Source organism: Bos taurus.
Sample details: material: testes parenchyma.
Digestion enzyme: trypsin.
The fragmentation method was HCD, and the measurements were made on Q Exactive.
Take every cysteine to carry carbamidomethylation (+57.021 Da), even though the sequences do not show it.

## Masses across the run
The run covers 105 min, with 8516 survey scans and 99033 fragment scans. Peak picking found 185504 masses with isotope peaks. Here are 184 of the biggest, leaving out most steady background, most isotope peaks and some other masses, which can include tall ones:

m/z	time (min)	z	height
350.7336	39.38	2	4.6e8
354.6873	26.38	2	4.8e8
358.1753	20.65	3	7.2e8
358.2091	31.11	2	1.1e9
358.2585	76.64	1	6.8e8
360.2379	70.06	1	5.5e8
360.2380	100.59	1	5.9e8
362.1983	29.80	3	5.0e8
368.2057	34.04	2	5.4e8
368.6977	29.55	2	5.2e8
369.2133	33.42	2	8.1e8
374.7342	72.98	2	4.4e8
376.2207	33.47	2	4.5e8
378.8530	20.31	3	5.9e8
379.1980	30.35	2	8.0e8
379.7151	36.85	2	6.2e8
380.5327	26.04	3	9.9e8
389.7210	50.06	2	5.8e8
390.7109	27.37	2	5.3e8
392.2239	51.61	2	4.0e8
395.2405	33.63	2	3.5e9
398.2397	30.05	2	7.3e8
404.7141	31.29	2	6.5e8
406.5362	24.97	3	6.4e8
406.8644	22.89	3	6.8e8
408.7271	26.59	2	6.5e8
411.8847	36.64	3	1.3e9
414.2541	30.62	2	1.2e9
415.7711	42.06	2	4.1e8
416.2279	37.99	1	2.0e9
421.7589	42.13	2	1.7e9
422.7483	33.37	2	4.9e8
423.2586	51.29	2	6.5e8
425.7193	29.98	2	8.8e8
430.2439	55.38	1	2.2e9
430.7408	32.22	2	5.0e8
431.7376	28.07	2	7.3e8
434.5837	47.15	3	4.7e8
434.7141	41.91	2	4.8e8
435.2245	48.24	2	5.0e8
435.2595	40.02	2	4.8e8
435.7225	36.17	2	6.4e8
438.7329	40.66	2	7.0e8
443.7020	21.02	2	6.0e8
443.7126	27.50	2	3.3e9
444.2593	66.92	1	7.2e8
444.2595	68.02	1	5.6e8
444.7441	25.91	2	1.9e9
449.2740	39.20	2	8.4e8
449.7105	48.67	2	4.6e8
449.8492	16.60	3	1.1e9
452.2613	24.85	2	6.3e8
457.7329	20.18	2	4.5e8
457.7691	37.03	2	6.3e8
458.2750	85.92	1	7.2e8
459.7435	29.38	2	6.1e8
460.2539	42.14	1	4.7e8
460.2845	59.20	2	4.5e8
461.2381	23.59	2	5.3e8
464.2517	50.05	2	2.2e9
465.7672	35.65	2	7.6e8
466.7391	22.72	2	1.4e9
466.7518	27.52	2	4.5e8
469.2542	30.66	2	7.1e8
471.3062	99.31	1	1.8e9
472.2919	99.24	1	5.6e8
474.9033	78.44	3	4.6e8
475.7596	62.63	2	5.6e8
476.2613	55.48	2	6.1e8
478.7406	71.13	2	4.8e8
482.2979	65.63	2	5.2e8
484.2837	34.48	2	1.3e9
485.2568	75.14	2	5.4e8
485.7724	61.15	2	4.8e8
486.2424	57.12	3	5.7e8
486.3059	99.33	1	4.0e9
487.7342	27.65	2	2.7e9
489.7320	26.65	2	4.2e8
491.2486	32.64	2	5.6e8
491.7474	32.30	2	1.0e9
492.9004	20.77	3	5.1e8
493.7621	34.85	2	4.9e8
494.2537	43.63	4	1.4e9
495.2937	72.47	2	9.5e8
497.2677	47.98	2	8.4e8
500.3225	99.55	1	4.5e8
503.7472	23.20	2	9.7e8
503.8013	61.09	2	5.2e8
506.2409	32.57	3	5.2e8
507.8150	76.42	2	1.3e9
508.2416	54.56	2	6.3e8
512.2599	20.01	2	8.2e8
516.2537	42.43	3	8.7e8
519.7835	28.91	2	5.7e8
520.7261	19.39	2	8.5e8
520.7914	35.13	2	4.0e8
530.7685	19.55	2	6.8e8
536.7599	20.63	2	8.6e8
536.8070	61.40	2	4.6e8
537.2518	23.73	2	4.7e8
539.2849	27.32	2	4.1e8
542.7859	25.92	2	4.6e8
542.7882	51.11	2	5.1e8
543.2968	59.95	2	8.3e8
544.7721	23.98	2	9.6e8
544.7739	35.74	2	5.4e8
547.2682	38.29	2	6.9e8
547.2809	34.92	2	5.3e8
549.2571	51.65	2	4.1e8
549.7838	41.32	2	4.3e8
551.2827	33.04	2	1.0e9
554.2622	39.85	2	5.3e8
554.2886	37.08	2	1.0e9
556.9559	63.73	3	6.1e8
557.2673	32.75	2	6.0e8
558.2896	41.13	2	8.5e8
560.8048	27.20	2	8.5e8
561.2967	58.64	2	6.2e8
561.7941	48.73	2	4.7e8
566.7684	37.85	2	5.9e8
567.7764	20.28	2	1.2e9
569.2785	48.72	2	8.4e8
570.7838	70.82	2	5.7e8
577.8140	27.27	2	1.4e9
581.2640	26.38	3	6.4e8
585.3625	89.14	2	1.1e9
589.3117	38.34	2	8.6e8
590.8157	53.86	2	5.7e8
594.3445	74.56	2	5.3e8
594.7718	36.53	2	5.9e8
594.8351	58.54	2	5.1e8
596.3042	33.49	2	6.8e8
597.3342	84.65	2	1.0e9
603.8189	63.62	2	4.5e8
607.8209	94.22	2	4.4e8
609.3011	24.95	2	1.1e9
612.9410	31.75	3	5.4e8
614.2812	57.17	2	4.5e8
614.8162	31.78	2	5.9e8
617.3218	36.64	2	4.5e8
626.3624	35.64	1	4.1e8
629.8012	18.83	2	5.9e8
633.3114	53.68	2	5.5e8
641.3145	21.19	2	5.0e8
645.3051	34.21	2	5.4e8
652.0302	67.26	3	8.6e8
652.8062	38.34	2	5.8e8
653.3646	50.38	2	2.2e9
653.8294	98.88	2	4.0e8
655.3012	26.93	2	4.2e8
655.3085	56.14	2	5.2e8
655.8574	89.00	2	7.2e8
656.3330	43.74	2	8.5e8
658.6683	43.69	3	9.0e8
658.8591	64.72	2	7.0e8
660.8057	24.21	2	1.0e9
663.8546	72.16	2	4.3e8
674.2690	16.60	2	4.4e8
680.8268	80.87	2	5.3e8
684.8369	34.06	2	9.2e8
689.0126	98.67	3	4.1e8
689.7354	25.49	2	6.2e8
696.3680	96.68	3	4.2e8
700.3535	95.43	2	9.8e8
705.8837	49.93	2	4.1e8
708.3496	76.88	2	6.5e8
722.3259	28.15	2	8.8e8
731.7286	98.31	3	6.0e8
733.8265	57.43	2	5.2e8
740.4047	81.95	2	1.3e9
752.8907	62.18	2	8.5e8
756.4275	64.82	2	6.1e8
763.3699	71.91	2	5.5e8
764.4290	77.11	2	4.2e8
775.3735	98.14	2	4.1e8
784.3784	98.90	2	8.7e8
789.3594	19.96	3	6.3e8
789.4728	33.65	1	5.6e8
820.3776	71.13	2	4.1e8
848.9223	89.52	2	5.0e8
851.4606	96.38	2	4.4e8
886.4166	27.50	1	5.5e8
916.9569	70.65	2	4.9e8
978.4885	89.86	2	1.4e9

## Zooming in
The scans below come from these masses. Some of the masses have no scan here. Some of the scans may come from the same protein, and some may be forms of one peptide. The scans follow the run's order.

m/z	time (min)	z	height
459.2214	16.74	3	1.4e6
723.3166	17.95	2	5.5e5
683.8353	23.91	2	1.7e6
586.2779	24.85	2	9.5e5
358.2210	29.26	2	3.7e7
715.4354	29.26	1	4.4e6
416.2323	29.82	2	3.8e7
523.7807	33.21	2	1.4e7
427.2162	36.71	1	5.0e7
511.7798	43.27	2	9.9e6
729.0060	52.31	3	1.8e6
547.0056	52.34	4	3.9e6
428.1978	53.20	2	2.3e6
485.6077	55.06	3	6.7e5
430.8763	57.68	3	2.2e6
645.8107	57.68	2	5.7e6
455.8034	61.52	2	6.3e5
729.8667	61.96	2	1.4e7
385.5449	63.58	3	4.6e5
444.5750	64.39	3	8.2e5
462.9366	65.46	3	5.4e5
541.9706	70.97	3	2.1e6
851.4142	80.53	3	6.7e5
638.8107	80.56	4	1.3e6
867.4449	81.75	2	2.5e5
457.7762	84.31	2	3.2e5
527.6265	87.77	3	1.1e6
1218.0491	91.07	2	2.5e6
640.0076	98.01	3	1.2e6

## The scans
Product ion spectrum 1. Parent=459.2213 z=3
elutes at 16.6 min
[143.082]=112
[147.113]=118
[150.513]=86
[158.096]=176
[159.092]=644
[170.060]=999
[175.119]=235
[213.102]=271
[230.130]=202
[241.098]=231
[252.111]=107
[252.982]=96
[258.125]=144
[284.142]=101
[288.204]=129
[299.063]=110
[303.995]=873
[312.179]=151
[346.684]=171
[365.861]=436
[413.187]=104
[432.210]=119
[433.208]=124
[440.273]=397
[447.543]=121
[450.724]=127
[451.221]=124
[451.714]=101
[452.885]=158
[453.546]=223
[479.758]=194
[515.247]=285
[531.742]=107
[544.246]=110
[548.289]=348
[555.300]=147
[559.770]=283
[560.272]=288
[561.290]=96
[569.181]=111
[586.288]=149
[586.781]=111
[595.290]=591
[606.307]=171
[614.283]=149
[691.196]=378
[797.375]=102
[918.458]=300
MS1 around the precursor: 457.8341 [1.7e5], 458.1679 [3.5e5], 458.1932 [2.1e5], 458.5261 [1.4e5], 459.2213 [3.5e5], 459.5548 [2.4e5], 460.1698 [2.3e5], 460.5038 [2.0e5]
Peak identities: 147.11: y1, 440.27: y3, 555.30: y4, 346.68: y5++, 918.46: y7, 559.77: y9++, 595.29: y10++, 258.13: b2, 450.72: y7-H2O++, 451.22: y7-NH3++, 515.25: y8-H2O++, 586.29: y10-H2O++, 586.78: y10-NH3++, 230.13: a2, 453.55: precursor-NH3+++, 159.09: immonium W, 560.27: y9++ M+1
Candidates:
1) WAAEPEHDHRK 0.99
From: Cytochrome c1, heme protein, mitochondrial (CYC1, P00125)

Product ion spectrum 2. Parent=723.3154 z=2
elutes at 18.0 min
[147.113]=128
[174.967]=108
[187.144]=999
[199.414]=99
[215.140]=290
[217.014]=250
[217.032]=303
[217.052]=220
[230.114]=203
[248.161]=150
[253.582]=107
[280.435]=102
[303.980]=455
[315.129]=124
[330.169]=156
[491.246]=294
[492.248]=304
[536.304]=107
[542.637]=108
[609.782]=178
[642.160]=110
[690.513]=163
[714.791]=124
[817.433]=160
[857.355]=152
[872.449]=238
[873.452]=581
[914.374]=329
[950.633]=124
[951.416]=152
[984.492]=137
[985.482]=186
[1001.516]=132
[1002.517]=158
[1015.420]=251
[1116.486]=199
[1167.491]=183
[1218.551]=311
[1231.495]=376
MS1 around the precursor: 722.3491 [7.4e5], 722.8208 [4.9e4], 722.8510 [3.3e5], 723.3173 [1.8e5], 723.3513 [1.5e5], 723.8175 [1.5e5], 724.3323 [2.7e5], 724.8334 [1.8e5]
Peak identities: 147.11: y1, 248.16: y2, 857.36: y7, 914.37: y8, 1015.42: y9, 1231.50: y11, 215.14: b2, 330.17: b3, 951.42: y9-CH4SO, 1167.49: y11-CH4SO, 187.14: a2
Candidates:
1) TLDTTGCM(ox)SSQTK 0.99
From: Carnitine O-palmitoyltransferase 1, muscle isoform (CPT1A, A0A3Q1M507)

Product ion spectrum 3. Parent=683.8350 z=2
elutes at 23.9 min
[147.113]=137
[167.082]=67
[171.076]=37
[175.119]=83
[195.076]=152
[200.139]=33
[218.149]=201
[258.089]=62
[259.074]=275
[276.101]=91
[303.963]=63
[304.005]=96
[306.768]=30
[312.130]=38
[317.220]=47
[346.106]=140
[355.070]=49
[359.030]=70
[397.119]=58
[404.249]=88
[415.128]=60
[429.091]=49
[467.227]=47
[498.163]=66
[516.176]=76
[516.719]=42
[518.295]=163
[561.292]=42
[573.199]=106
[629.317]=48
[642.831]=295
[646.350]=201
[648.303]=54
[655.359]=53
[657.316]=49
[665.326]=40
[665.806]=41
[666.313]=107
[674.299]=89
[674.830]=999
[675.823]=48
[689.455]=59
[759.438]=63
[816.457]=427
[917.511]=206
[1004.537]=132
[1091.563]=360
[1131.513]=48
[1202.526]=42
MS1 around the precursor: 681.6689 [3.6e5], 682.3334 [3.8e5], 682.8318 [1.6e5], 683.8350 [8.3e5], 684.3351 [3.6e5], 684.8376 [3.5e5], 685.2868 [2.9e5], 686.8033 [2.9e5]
Peak identities: 147.11: y1, 218.15: y2, 317.22: y3, 404.25: y4, 518.30: y5, 646.35: y6, 759.44: y7, 816.46: y8, 917.51: y9, 1004.54: y10, 1091.56: y11, 276.10: b2, 200.14: y2-H2O, 629.32: y6-NH3, 258.09: b2-H2O, 259.07: b2-NH3, 346.11: b3-NH3, 657.32: b7-CH4SO, 1131.51: b11-H2O, 674.83: precursor-H2O++
Candidates:
1) QM(ox)SSTGLQNSVAK 0.99
From: MAP7 domain containing 3 (MAP7D3, F1N469)

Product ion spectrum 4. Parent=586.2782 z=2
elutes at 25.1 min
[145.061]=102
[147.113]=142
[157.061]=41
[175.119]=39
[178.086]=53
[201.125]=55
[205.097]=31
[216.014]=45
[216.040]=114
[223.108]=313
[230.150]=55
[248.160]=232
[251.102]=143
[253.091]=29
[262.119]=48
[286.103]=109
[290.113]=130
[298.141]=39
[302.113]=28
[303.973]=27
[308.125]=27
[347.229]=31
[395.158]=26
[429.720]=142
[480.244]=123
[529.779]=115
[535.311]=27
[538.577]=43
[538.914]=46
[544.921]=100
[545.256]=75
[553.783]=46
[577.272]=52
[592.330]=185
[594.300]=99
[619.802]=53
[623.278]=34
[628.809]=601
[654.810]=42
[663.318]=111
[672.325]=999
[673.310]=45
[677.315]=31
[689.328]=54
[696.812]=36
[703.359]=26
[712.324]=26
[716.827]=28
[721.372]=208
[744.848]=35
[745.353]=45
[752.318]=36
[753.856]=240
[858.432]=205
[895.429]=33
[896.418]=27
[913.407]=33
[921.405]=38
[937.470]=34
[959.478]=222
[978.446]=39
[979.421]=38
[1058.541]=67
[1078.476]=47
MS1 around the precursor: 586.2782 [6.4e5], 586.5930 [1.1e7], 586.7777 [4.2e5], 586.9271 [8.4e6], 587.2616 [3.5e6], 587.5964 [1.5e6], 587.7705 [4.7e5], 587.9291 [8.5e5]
Peak identities: 175.12: y1, 921.41: y7, 979.42: b8-H2O, 577.27: precursor-H2O++
Candidates:
1) HLQSSEEWR 0.55
2) another sequence or form 0.45
From: Low affinity immunoglobulin gamma Fc region receptor III-A (FCGR3A, P79107), if the peptide is right

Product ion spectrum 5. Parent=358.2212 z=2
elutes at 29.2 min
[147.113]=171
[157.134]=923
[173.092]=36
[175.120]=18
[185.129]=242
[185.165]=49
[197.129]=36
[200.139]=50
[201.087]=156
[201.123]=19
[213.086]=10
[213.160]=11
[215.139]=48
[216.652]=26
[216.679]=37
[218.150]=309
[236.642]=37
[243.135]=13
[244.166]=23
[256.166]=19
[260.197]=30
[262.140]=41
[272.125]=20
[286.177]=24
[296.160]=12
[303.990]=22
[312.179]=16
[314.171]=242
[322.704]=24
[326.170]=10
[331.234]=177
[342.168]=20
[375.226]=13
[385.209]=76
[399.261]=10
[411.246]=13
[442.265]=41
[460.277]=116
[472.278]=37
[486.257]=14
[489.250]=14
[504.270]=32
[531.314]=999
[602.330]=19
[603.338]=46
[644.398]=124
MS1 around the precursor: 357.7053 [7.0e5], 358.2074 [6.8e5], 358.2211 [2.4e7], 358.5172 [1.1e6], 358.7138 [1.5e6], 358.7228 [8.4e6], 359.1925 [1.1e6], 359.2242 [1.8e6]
Peak identities: 147.11: y1, 218.15: y2, 331.23: y3, 460.28: y4, 531.31: y5, 644.40: y6, 322.70: y6++, 185.13: b2, 256.17: b3, 385.21: b4, 200.14: y2-H2O, 201.12: y2-NH3, 442.27: y4-H2O, 157.13: a2, 173.09: int(AE-CO), 201.09: int(AE), 215.14: int(EI-CO), 243.14: int(EI), 296.16: int(LAE-H2O), 314.17: int(LAE)
Candidates:
1) ALAEIAK 0.90
From: Splicing factor proline and glutamine rich (SFPQ, E1BQ37)

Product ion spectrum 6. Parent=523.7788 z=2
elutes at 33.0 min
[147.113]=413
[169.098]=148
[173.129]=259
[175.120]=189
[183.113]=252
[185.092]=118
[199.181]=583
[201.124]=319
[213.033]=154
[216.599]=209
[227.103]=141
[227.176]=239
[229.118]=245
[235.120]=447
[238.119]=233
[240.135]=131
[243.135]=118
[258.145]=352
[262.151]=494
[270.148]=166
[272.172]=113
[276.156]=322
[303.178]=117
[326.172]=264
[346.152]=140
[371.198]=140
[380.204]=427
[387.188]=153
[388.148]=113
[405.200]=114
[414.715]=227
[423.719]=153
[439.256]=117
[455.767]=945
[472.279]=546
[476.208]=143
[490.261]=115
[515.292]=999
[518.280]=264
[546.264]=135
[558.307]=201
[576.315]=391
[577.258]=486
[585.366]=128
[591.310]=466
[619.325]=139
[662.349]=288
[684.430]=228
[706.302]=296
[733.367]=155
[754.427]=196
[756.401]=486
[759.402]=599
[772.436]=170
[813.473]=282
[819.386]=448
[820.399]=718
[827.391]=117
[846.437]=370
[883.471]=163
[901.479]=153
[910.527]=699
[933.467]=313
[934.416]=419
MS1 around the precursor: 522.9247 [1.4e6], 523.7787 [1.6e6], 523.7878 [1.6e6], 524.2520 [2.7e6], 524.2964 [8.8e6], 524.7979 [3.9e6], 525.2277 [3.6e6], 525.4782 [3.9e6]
Peak identities: 175.12: y1, 303.18: y2, 577.26: y4, 733.37: y5, 846.44: y6, 423.72: y6++, 201.12: b2, 183.11: b2-H2O, 173.13: a2
Candidates:
1) SLLRCNQR 0.65
2) SPSRLTEEK 0.05
3) another sequence or form 0.30
From: non-specific serine/threonine protein kinase (MYO3B, A0A3Q1M4N6), if the peptide is right
Probable co-eluting peptide: HPEVLPVEK [z=2] - 147.11: y1, 235.12: b2, 276.16: y2, 472.28: y4, 576.32: b5, 585.37: y5, 684.43: y6, 772.44: b7, 813.47: y7, 901.48: b8, 910.53: y8

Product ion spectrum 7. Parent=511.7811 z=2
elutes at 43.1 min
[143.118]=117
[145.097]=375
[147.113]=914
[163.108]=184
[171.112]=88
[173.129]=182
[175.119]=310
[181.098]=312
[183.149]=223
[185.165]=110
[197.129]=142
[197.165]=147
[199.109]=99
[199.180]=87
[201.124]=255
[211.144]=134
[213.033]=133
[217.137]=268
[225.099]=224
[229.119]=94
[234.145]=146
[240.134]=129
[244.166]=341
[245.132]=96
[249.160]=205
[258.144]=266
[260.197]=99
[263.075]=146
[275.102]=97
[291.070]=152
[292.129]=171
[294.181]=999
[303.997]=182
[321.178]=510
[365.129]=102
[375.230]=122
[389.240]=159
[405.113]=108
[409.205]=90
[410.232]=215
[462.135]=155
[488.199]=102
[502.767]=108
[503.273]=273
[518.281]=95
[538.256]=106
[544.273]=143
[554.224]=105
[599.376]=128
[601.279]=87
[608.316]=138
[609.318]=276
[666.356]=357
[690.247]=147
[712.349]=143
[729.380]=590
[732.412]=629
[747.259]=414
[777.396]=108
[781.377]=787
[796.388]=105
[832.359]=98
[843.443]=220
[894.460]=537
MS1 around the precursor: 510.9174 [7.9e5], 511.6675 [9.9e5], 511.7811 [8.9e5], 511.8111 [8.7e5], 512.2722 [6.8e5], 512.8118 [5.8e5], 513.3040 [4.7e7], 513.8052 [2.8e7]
Peak identities: 147.11: y1, 294.18: y2, 409.21: y3, 666.36: y5, 229.12: b2, 729.38: b6, 712.35: b6-NH3, 201.12: a2, 503.27: precursor-NH3++
Candidates:
1) DIKEKDFK 0.75
2) KIYDDQLK 0.10
3) another sequence or form 0.15
From: Chromodomain helicase DNA binding protein 1 (CHD1, F1MGF2), if the peptide is right

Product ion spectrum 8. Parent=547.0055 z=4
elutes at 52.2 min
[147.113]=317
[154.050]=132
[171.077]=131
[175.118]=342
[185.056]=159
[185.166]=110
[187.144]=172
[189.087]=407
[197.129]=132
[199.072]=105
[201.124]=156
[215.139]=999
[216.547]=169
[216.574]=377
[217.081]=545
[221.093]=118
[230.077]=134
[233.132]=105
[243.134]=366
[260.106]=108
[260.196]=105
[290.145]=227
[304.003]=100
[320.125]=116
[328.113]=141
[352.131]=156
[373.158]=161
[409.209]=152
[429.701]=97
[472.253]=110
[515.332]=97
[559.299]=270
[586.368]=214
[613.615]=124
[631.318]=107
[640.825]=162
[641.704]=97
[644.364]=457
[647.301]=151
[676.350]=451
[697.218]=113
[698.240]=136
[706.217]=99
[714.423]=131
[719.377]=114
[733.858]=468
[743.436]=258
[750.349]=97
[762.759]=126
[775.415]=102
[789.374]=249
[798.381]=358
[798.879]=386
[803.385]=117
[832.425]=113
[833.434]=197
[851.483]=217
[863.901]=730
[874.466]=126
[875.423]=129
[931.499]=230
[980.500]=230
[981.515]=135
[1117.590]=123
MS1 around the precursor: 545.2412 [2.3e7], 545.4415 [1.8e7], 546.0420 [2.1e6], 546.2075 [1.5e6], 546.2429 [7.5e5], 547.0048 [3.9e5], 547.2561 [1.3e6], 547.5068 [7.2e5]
Peak identities: 175.12: y1, 515.33: y4, 586.37: y5, 714.42: y6, 851.48: y7, 1117.59: y9, 559.30: y9++, 640.83: y10++, 676.35: y11++, 733.86: y12++, 798.38: y13++, 863.90: y14++, 243.13: b2, 789.37: y13-H2O++, 215.14: a2, 798.88: y13++ M+1
Candidates:
1) LESEMEDAYHEHQANLLR 0.99
From: Splicing factor proline and glutamine rich (SFPQ, E1BQ37)

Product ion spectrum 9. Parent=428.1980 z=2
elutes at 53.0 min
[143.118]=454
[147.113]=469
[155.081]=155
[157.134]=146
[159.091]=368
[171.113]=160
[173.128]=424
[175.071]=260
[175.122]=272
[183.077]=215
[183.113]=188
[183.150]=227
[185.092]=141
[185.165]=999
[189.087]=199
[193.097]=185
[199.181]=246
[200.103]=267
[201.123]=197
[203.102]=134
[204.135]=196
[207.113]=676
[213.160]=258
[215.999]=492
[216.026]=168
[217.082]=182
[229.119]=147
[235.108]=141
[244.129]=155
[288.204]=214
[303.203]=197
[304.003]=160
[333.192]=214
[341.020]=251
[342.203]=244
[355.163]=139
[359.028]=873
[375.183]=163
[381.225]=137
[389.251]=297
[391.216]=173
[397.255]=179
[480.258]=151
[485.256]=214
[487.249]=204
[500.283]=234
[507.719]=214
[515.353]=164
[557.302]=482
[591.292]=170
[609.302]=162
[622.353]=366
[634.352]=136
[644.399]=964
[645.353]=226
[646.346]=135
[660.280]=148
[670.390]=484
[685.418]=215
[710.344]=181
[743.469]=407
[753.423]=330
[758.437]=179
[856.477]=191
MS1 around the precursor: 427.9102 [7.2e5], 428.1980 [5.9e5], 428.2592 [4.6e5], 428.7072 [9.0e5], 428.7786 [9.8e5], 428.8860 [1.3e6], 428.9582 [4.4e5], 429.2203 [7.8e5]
Peak identities: no ion series assigned
Candidates: unknown
Some peaks fit a peptide that may have been co-isolated: IVEVLVGK [z=2] - 147.11: y1, 204.14: y2, 213.16: b2, 303.20: y3, 342.20: b3, 515.35: y5, 644.40: y6, 743.47: y7

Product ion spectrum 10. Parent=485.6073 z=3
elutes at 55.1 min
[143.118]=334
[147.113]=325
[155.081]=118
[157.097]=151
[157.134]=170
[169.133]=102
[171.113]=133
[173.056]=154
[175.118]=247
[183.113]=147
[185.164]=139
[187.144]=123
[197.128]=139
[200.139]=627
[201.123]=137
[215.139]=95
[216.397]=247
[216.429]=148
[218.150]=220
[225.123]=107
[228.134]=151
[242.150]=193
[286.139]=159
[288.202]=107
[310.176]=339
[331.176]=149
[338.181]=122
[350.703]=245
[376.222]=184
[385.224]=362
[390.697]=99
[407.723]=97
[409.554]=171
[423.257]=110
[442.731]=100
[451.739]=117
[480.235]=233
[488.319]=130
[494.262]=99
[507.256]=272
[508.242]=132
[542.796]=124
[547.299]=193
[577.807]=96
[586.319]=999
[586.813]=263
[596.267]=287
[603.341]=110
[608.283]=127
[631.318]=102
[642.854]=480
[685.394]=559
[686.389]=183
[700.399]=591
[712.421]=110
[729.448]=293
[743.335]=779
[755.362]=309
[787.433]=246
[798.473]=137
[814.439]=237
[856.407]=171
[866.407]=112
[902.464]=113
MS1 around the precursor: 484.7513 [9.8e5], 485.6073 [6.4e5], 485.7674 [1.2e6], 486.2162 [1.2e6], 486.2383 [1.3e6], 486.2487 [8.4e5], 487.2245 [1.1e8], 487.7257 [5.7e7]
Peak identities: 175.12: y1, 385.22: y6++, 542.80: y9++, 642.85: y11++, 171.11: b2, 376.22: y6-H2O++, 143.12: a2
Candidates:
1) GLLSSLDHTSIRR 0.90
From: Cytochrome c1, heme protein, mitochondrial (CYC1, P00125)

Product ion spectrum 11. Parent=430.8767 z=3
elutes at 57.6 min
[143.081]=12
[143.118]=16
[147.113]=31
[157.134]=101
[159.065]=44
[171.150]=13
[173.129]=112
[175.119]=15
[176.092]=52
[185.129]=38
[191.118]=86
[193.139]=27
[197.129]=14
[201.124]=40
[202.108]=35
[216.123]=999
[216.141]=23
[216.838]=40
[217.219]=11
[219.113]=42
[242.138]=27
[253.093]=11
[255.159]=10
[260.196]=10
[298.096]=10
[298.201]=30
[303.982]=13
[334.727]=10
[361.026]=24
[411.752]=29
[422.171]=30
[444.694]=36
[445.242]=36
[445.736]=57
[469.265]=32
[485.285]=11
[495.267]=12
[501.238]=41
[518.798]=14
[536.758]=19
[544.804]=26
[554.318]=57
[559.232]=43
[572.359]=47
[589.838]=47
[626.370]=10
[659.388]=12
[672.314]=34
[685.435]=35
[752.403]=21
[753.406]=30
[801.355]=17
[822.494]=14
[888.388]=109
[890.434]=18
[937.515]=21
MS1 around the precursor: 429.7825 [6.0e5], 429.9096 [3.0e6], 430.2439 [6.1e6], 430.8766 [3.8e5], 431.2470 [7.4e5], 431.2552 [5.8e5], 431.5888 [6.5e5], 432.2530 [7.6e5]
Peak identities: 175.12: y1, 559.23: b6, 672.31: b7, 801.36: b8, 888.39: b9
Candidates:
1) ASPTSDIESVER 0.90
From: DDB1- and CUL4-associated factor 5 (DCAF5, A0A3Q1MY43)

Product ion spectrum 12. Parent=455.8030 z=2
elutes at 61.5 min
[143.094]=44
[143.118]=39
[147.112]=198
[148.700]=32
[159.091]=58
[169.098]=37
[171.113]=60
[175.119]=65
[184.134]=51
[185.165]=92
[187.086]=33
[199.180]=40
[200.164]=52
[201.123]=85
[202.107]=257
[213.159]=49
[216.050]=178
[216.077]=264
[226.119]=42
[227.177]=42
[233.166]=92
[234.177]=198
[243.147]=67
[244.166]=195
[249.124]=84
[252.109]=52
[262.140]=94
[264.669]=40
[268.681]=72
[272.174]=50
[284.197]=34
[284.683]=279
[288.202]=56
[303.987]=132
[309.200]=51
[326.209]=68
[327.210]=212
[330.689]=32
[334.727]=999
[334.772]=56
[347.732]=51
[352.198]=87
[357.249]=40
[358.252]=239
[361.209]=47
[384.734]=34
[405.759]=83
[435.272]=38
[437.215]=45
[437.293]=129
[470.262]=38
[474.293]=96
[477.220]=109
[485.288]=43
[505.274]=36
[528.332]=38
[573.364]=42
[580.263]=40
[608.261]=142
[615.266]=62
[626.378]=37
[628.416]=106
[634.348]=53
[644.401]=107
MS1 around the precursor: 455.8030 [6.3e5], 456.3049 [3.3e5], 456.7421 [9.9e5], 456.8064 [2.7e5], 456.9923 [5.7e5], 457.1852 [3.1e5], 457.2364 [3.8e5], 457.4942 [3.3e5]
Peak identities: no ion series assigned
Candidates: unassigned

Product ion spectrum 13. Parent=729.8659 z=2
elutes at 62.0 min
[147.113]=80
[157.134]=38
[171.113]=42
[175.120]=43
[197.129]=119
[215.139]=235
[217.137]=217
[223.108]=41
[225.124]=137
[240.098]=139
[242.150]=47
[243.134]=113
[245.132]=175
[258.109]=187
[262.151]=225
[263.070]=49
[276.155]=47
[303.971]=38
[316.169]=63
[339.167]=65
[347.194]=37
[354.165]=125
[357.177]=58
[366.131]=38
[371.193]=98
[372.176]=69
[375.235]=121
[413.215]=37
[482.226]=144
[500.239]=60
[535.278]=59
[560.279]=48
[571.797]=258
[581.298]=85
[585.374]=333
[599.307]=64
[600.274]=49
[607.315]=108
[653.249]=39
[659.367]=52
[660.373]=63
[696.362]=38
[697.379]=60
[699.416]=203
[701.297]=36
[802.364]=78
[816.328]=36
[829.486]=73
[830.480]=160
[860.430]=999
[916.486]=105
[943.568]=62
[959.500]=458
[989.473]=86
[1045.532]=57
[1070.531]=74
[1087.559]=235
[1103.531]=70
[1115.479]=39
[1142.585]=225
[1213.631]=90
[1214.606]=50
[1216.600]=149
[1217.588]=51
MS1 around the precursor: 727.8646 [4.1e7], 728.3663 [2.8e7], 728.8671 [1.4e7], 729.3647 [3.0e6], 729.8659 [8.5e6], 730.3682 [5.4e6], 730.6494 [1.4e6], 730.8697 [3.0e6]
Peak identities: 147.11: y1, 989.47: y8, 357.18: b4, 339.17: b4-H2O
Candidates:
1) VGEAIANENWDLK 0.70
2) another sequence or form 0.30
From: Alpha-catulin (CTNNAL1, A0AAA9S1B7), if the peptide is right

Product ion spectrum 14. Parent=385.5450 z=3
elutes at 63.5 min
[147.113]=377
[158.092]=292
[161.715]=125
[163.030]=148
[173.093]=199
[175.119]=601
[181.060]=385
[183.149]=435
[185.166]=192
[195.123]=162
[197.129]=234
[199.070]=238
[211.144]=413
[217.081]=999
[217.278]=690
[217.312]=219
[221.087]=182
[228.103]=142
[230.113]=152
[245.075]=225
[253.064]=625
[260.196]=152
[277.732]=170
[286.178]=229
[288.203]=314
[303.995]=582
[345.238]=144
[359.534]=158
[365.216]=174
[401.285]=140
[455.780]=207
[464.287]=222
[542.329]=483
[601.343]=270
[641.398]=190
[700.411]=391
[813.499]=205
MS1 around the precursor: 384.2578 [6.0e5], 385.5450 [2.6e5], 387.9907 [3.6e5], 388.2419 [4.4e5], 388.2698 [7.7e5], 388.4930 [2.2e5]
Peak identities: 147.11: y1, 365.22: y3, 464.29: y4, 601.34: y5, 700.41: y6, 813.50: y7, 455.78: y8++, 245.08: b2, 217.08: a2
Candidates:
1) DEPLVHVFAK 0.99
From: Proteasome assembly chaperone 3 (PSMG3, Q2NKS3)

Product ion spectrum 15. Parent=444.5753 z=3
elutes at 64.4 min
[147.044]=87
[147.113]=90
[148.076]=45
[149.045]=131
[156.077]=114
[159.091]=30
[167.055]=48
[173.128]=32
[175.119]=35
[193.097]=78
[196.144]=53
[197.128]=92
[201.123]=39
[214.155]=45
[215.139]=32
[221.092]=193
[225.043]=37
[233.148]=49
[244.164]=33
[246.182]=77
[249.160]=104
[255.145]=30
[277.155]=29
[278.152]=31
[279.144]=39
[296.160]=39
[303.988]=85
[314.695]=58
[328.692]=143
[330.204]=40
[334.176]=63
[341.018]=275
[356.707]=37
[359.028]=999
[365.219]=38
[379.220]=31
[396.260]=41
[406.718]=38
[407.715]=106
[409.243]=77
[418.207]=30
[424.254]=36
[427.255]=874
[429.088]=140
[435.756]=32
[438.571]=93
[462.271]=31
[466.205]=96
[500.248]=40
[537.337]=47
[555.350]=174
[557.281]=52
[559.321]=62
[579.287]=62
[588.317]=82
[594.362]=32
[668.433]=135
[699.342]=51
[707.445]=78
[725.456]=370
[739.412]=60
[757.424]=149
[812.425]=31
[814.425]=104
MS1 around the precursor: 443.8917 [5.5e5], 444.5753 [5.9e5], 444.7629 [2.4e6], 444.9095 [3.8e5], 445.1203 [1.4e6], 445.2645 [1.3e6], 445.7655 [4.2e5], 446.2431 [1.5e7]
Peak identities: 147.11: y1, 557.28: y4, 279.14: y4++, 814.43: y7, 407.72: y7++, 757.42: b7-H2O, 214.16: a2, 438.57: precursor-H2O+++, 159.09: immonium W
Candidates:
1) QIYLSGLHSWK 0.90
From: Carnitine O-palmitoyltransferase 1, muscle isoform (CPT1A, A0A3Q1M507)
Probable co-eluting peptide: YGLKPPTL [z=2] - 221.09: b2, 233.15: y2, 330.20: y3, 334.18: b3, 427.26: y4, 462.27: b4, 555.35: y5, 559.32: b5, 668.43: y6, 725.46: y7

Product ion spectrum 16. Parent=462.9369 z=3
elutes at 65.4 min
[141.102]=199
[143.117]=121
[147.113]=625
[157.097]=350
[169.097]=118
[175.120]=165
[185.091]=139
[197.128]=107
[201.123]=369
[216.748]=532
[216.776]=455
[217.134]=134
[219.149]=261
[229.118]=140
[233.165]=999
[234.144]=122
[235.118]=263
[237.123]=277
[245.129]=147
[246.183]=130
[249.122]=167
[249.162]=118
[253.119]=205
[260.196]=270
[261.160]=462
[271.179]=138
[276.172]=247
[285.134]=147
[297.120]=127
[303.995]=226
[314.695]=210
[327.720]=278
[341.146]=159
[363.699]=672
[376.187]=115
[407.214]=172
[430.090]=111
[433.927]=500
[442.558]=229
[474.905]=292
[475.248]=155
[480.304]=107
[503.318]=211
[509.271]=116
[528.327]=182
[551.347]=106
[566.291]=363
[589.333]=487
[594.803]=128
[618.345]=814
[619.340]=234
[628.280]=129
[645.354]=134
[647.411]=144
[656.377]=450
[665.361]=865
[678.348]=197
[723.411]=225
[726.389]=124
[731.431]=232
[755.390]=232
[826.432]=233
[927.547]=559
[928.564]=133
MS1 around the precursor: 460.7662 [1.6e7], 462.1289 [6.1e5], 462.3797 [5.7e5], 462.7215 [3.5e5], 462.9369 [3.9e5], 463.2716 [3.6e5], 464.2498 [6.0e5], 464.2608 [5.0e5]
Peak identities: 147.11: y1, 260.20: y2, 503.32: y5, 618.35: y6, 731.43: y7, 927.55: y9, 528.33: y10++, 433.93: y12+++, 185.09: b2, 656.38: b6, 157.10: a2
Candidates:
1) SPFKPVIDGSVLK 0.99
From: MAP7 domain containing 3 (MAP7D3, F1N469)

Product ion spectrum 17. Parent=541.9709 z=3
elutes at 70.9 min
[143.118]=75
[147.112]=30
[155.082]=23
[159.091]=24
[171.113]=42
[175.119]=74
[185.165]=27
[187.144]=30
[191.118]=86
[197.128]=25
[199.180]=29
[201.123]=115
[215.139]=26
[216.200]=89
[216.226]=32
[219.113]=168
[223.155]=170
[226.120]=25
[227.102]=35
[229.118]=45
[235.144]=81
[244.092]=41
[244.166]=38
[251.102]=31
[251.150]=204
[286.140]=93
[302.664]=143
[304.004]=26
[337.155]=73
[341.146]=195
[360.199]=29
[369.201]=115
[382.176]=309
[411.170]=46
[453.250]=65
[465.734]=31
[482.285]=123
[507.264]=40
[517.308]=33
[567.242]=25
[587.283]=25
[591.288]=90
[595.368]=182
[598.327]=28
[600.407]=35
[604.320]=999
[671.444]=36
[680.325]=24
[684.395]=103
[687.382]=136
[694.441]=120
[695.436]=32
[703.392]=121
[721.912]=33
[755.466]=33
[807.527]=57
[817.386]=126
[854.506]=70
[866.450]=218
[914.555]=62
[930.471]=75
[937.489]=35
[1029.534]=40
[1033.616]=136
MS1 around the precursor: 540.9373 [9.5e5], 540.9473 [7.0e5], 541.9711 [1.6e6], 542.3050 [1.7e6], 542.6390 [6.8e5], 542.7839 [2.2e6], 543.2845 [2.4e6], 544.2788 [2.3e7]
Peak identities: 175.12: y1, 369.20: y3, 482.29: y4, 595.37: y5, 694.44: y6, 807.53: y7, 1033.62: y9, 517.31: y9++, 687.38: y13++, 251.15: b2, 591.29: b6, 817.39: b8, 930.47: b9, 465.73: b9++, 1029.53: b10, 223.16: a2, 226.12: int(PGA), 244.09: int(GAD), 341.15: int(PGAD), 567.24: int(PGADPE)
Candidates:
1) HLPGADPELVLLGHR 0.99
From: Selenoprotein M (SELENOM, E1BKK9)

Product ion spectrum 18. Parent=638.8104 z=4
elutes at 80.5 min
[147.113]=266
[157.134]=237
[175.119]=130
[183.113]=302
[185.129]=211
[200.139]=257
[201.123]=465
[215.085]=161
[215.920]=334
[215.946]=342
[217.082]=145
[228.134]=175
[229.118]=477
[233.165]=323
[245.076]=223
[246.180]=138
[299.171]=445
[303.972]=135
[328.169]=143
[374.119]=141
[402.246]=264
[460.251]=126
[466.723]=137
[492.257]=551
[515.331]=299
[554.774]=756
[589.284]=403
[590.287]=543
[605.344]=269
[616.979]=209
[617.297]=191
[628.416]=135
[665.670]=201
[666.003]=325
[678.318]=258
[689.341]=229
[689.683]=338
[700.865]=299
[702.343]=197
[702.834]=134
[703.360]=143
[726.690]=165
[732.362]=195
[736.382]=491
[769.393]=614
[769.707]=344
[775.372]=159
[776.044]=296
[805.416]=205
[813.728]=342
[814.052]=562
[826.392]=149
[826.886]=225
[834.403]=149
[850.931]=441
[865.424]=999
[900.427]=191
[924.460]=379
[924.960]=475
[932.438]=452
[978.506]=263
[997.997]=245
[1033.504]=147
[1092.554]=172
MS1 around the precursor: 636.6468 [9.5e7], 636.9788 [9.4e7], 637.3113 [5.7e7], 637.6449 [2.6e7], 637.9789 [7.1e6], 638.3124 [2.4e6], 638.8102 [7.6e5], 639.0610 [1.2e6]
Peak identities: 147.11: y1, 246.18: y2, 700.87: y13++, 769.39: y14++, 850.93: y15++, 924.46: y16++, 998.00: y17++, 665.67: y17+++, 1033.50: y18++, 689.34: y18+++, 732.36: y19+++, 775.37: y20+++, 813.73: y21+++, 229.12: b2, 201.12: a2, 299.17: int(GIAG), 374.12: int(DEE), 666.00: y17+++ M+1, 924.96: y16++ M+1
Candidates:
1) LDEEAFFYHSNCREPGIAGLVK 0.99
From: Thymocyte nuclear protein 1 (THYN1, A0AAA9TG00)

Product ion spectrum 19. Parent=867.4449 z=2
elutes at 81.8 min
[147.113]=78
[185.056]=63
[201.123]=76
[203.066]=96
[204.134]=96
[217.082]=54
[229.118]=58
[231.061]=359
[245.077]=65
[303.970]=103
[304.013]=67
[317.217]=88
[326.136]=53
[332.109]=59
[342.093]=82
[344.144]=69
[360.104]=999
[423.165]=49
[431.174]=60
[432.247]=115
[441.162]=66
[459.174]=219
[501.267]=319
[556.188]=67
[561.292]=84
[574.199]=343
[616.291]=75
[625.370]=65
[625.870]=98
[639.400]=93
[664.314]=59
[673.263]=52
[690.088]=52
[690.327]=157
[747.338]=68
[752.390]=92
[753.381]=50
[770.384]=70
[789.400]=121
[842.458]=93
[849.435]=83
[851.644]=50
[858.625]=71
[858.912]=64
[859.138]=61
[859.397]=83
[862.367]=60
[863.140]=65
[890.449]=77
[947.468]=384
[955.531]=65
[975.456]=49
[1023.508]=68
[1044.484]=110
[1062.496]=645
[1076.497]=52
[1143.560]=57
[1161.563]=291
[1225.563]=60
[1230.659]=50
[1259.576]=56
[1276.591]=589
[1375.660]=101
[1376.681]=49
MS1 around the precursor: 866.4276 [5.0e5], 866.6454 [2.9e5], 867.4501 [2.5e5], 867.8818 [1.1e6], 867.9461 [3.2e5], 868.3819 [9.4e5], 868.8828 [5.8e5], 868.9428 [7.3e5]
Peak identities: 147.11: y1, 501.27: y4, 616.29: y5, 842.46: y7, 955.53: y8, 1230.66: y10, 753.38: y12++, 229.12: b2, 201.12: a2
Candidates:
1) VEQM(ox)FQILLDPQEK 0.90
From: Protein unc-45 homolog A (UNC45A, A0AAA9T3T4)

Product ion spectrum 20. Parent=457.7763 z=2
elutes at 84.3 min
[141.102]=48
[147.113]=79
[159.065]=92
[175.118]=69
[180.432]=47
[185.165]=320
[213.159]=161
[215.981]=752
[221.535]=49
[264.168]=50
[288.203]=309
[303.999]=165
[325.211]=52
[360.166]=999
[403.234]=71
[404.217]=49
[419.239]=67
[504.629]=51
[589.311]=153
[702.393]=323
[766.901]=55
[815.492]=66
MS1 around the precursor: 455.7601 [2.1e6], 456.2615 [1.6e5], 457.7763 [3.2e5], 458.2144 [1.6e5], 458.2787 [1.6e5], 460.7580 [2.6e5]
Peak identities: 175.12: y1, 288.20: y2, 403.23: y3, 589.31: y4, 702.39: y5, 815.49: y6, 213.16: b2, 185.17: a2
Candidates:
1) VLIWDIR 0.99
From: DDB1- and CUL4-associated factor 5 (DCAF5, A0A3Q1MY43)

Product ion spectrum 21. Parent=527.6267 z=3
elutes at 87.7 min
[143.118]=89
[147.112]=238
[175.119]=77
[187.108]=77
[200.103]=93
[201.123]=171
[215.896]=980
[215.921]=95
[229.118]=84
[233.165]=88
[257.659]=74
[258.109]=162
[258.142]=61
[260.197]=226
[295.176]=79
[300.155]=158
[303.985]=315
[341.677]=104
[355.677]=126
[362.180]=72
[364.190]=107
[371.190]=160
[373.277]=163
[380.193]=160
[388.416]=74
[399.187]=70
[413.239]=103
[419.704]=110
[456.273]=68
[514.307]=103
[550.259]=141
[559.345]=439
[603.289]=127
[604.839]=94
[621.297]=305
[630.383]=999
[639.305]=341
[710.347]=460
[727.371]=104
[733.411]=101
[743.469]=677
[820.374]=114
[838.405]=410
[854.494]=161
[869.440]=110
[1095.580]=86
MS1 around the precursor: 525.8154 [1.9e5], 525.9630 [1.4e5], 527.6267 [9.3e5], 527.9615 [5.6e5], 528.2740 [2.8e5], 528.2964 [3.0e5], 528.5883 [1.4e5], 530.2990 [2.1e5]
Peak identities: 147.11: y1, 260.20: y2, 373.28: y3, 559.35: y5, 630.38: y6, 743.47: y7, 380.19: b3, 639.31: b6, 710.35: b7, 355.68: b7++, 838.41: b8, 419.70: b8++, 854.49: y8-NH3, 362.18: b3-H2O, 550.26: b5-H2O, 621.30: b6-H2O, 200.10: int(AQ), 201.12: int(DL-CO), 229.12: int(DL), 258.11: int(AAD), 300.16: int(ADL), 371.19: int(LAAD), 413.24: int(ADLL)
Candidates:
1) ELHSTAAQLAADLLK 0.99
From: Alpha-catulin (CTNNAL1, A0AAA9S1B7)

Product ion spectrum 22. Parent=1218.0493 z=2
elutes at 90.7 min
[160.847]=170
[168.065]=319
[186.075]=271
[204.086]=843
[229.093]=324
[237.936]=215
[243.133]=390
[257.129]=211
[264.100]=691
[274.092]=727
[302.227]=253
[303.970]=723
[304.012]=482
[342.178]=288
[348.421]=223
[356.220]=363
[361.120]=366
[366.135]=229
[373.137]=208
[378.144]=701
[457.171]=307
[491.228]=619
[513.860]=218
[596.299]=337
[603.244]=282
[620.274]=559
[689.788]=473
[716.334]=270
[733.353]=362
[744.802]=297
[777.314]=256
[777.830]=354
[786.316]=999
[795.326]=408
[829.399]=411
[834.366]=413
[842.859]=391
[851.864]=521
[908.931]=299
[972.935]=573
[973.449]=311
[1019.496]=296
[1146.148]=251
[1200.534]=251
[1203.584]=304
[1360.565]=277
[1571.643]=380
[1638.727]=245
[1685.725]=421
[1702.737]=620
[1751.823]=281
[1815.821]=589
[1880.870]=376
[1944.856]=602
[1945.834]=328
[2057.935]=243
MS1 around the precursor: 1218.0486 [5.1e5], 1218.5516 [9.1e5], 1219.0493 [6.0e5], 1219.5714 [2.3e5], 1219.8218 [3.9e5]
Peak identities: 264.10: y2, 378.14: y3, 491.23: y4, 620.27: y5, 733.35: y6, 373.14: b3, 1360.57: b11, 744.80: b12++, 795.33: b13++, 1702.74: b14, 851.86: b14++, 1815.82: b15, 1944.86: b16, 972.94: b16++, 2057.94: b17, 361.12: y3-NH3, 603.24: y5-NH3, 716.33: y6-NH3, 829.40: y7-NH3, 1571.64: b13-H2O, 786.32: b13-H2O++, 1685.73: b14-NH3, 842.86: b14-H2O++, 1751.82: b15-CH4SO, 1880.87: b16-CH4SO, 229.09: int(NN), 243.13: int(LE), 342.18: int(LNN), 356.22: int(LLE)
Candidates:
1) EENLSM(ox)HQM(ox)LDQTLLELNNM 0.90
From: Tropomyosin alpha-4 chain (TPM1, A0AAF6ZFK7)

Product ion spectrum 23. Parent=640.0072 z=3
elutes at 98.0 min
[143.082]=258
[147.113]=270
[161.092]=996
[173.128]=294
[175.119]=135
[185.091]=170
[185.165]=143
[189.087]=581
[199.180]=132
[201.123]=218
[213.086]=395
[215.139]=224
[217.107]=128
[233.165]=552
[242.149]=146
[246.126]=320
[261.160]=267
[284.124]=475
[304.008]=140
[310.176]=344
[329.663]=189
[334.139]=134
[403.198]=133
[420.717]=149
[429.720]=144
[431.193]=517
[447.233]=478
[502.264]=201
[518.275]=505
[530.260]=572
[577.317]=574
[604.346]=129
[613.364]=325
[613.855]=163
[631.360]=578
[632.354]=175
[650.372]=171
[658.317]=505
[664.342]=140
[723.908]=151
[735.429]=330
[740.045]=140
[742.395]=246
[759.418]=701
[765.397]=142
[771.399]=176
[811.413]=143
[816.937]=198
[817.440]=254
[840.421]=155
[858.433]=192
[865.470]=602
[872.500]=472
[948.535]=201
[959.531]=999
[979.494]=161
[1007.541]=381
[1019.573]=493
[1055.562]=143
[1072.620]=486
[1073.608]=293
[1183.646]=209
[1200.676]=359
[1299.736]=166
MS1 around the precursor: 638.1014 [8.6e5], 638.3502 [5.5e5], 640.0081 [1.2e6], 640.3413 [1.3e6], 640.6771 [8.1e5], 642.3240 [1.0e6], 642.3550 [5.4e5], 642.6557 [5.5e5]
Peak identities: 147.11: y1, 310.18: y2, 447.23: y3, 518.28: y4, 631.36: y5, 759.42: y6, 872.50: y7, 959.53: y8, 1072.62: y9, 1200.68: y10, 1299.74: y11, 650.37: y11++, 723.91: y12++, 816.94: y14++, 865.47: y15++, 577.32: y15+++, 189.09: b2, 742.40: y6-NH3, 1183.65: y10-NH3, 161.09: a2, 173.13: int(LS-CO), 185.09: int(SP), 201.12: int(LS), 213.09: int(PD), 242.15: int(QL), 284.12: int(PDA), 334.14: int(DAF), 431.19: int(PDAF), 530.26: int(PDAFV), 658.32: int(PDAFVQ), 817.44: y14++ M+1
Candidates:
1) TSPDAFVQLSLQLAHYK 0.99
From: Carnitine O-palmitoyltransferase 1, muscle isoform (CPT1A, A0A3Q1M507)

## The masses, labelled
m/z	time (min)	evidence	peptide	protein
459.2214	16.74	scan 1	WAAEPEHDHRK	CYC1
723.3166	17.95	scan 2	TLDTTGCM(ox)SSQTK	CPT1A
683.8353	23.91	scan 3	QM(ox)SSTGLQNSVAK	MAP7D3
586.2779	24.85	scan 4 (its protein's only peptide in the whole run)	HLQSSEEWR (uncertain)	FCGR3A, if the peptide is right (rests on one peptide)
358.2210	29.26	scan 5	ALAEIAK	SFPQ
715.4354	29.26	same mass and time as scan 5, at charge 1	ALAEIAK	SFPQ
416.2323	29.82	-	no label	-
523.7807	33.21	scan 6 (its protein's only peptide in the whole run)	SLLRCNQR (uncertain)	MYO3B, if the peptide is right (rests on one peptide)
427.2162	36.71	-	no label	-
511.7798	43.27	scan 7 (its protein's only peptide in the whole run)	DIKEKDFK (uncertain)	CHD1, if the peptide is right (rests on one peptide)
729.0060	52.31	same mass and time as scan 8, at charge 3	LESEMEDAYHEHQANLLR	SFPQ
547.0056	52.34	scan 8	LESEMEDAYHEHQANLLR	SFPQ
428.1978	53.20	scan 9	no label	-
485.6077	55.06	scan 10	GLLSSLDHTSIRR	CYC1
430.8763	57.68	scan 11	ASPTSDIESVER	DCAF5
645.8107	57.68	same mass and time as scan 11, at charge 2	ASPTSDIESVER	DCAF5
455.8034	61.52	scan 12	no label	-
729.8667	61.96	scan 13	VGEAIANENWDLK (uncertain)	CTNNAL1, if the peptide is right
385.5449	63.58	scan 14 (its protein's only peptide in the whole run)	DEPLVHVFAK	PSMG3 (rests on one peptide)
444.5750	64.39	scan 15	QIYLSGLHSWK	CPT1A
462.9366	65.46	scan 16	SPFKPVIDGSVLK	MAP7D3
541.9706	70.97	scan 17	HLPGADPELVLLGHR	SELENOM
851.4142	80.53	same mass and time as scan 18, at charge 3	LDEEAFFYHSNCREPGIAGLVK	THYN1
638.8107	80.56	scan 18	LDEEAFFYHSNCREPGIAGLVK	THYN1
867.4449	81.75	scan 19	VEQM(ox)FQILLDPQEK	UNC45A
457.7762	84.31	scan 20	VLIWDIR	DCAF5
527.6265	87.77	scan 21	ELHSTAAQLAADLLK	CTNNAL1
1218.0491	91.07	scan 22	EENLSM(ox)HQM(ox)LDQTLLELNNM	TPM1
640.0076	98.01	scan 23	TSPDAFVQLSLQLAHYK	CPT1A

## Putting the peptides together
- Scans 1 and 10: 2 peptides of Cytochrome c1, heme protein, mitochondrial (CYC1, P00125). These scans cover residues 100-112 and 276-286 of its 325 residues.
- Scans 2, 15 and 23: 3 peptides of Carnitine O-palmitoyltransferase 1, muscle isoform (CPT1A, A0A3Q1M507). These scans cover residues 30-40, 90-102 and 564-580 of its 773 residues.
- Scans 3 and 16: 2 peptides of MAP7 domain containing 3 (MAP7D3, F1N469). These scans cover residues 71-83 and 216-228 of its 762 residues.
- Scans 5 and 8: 2 peptides of Splicing factor proline and glutamine rich (SFPQ, E1BQ37). These scans cover residues 364-370 and 540-557 of its 728 residues.
- Scans 11 and 20: 2 peptides of DDB1- and CUL4-associated factor 5 (DCAF5, A0A3Q1MY43). These scans cover residues 167-173 and 646-657 of its 946 residues.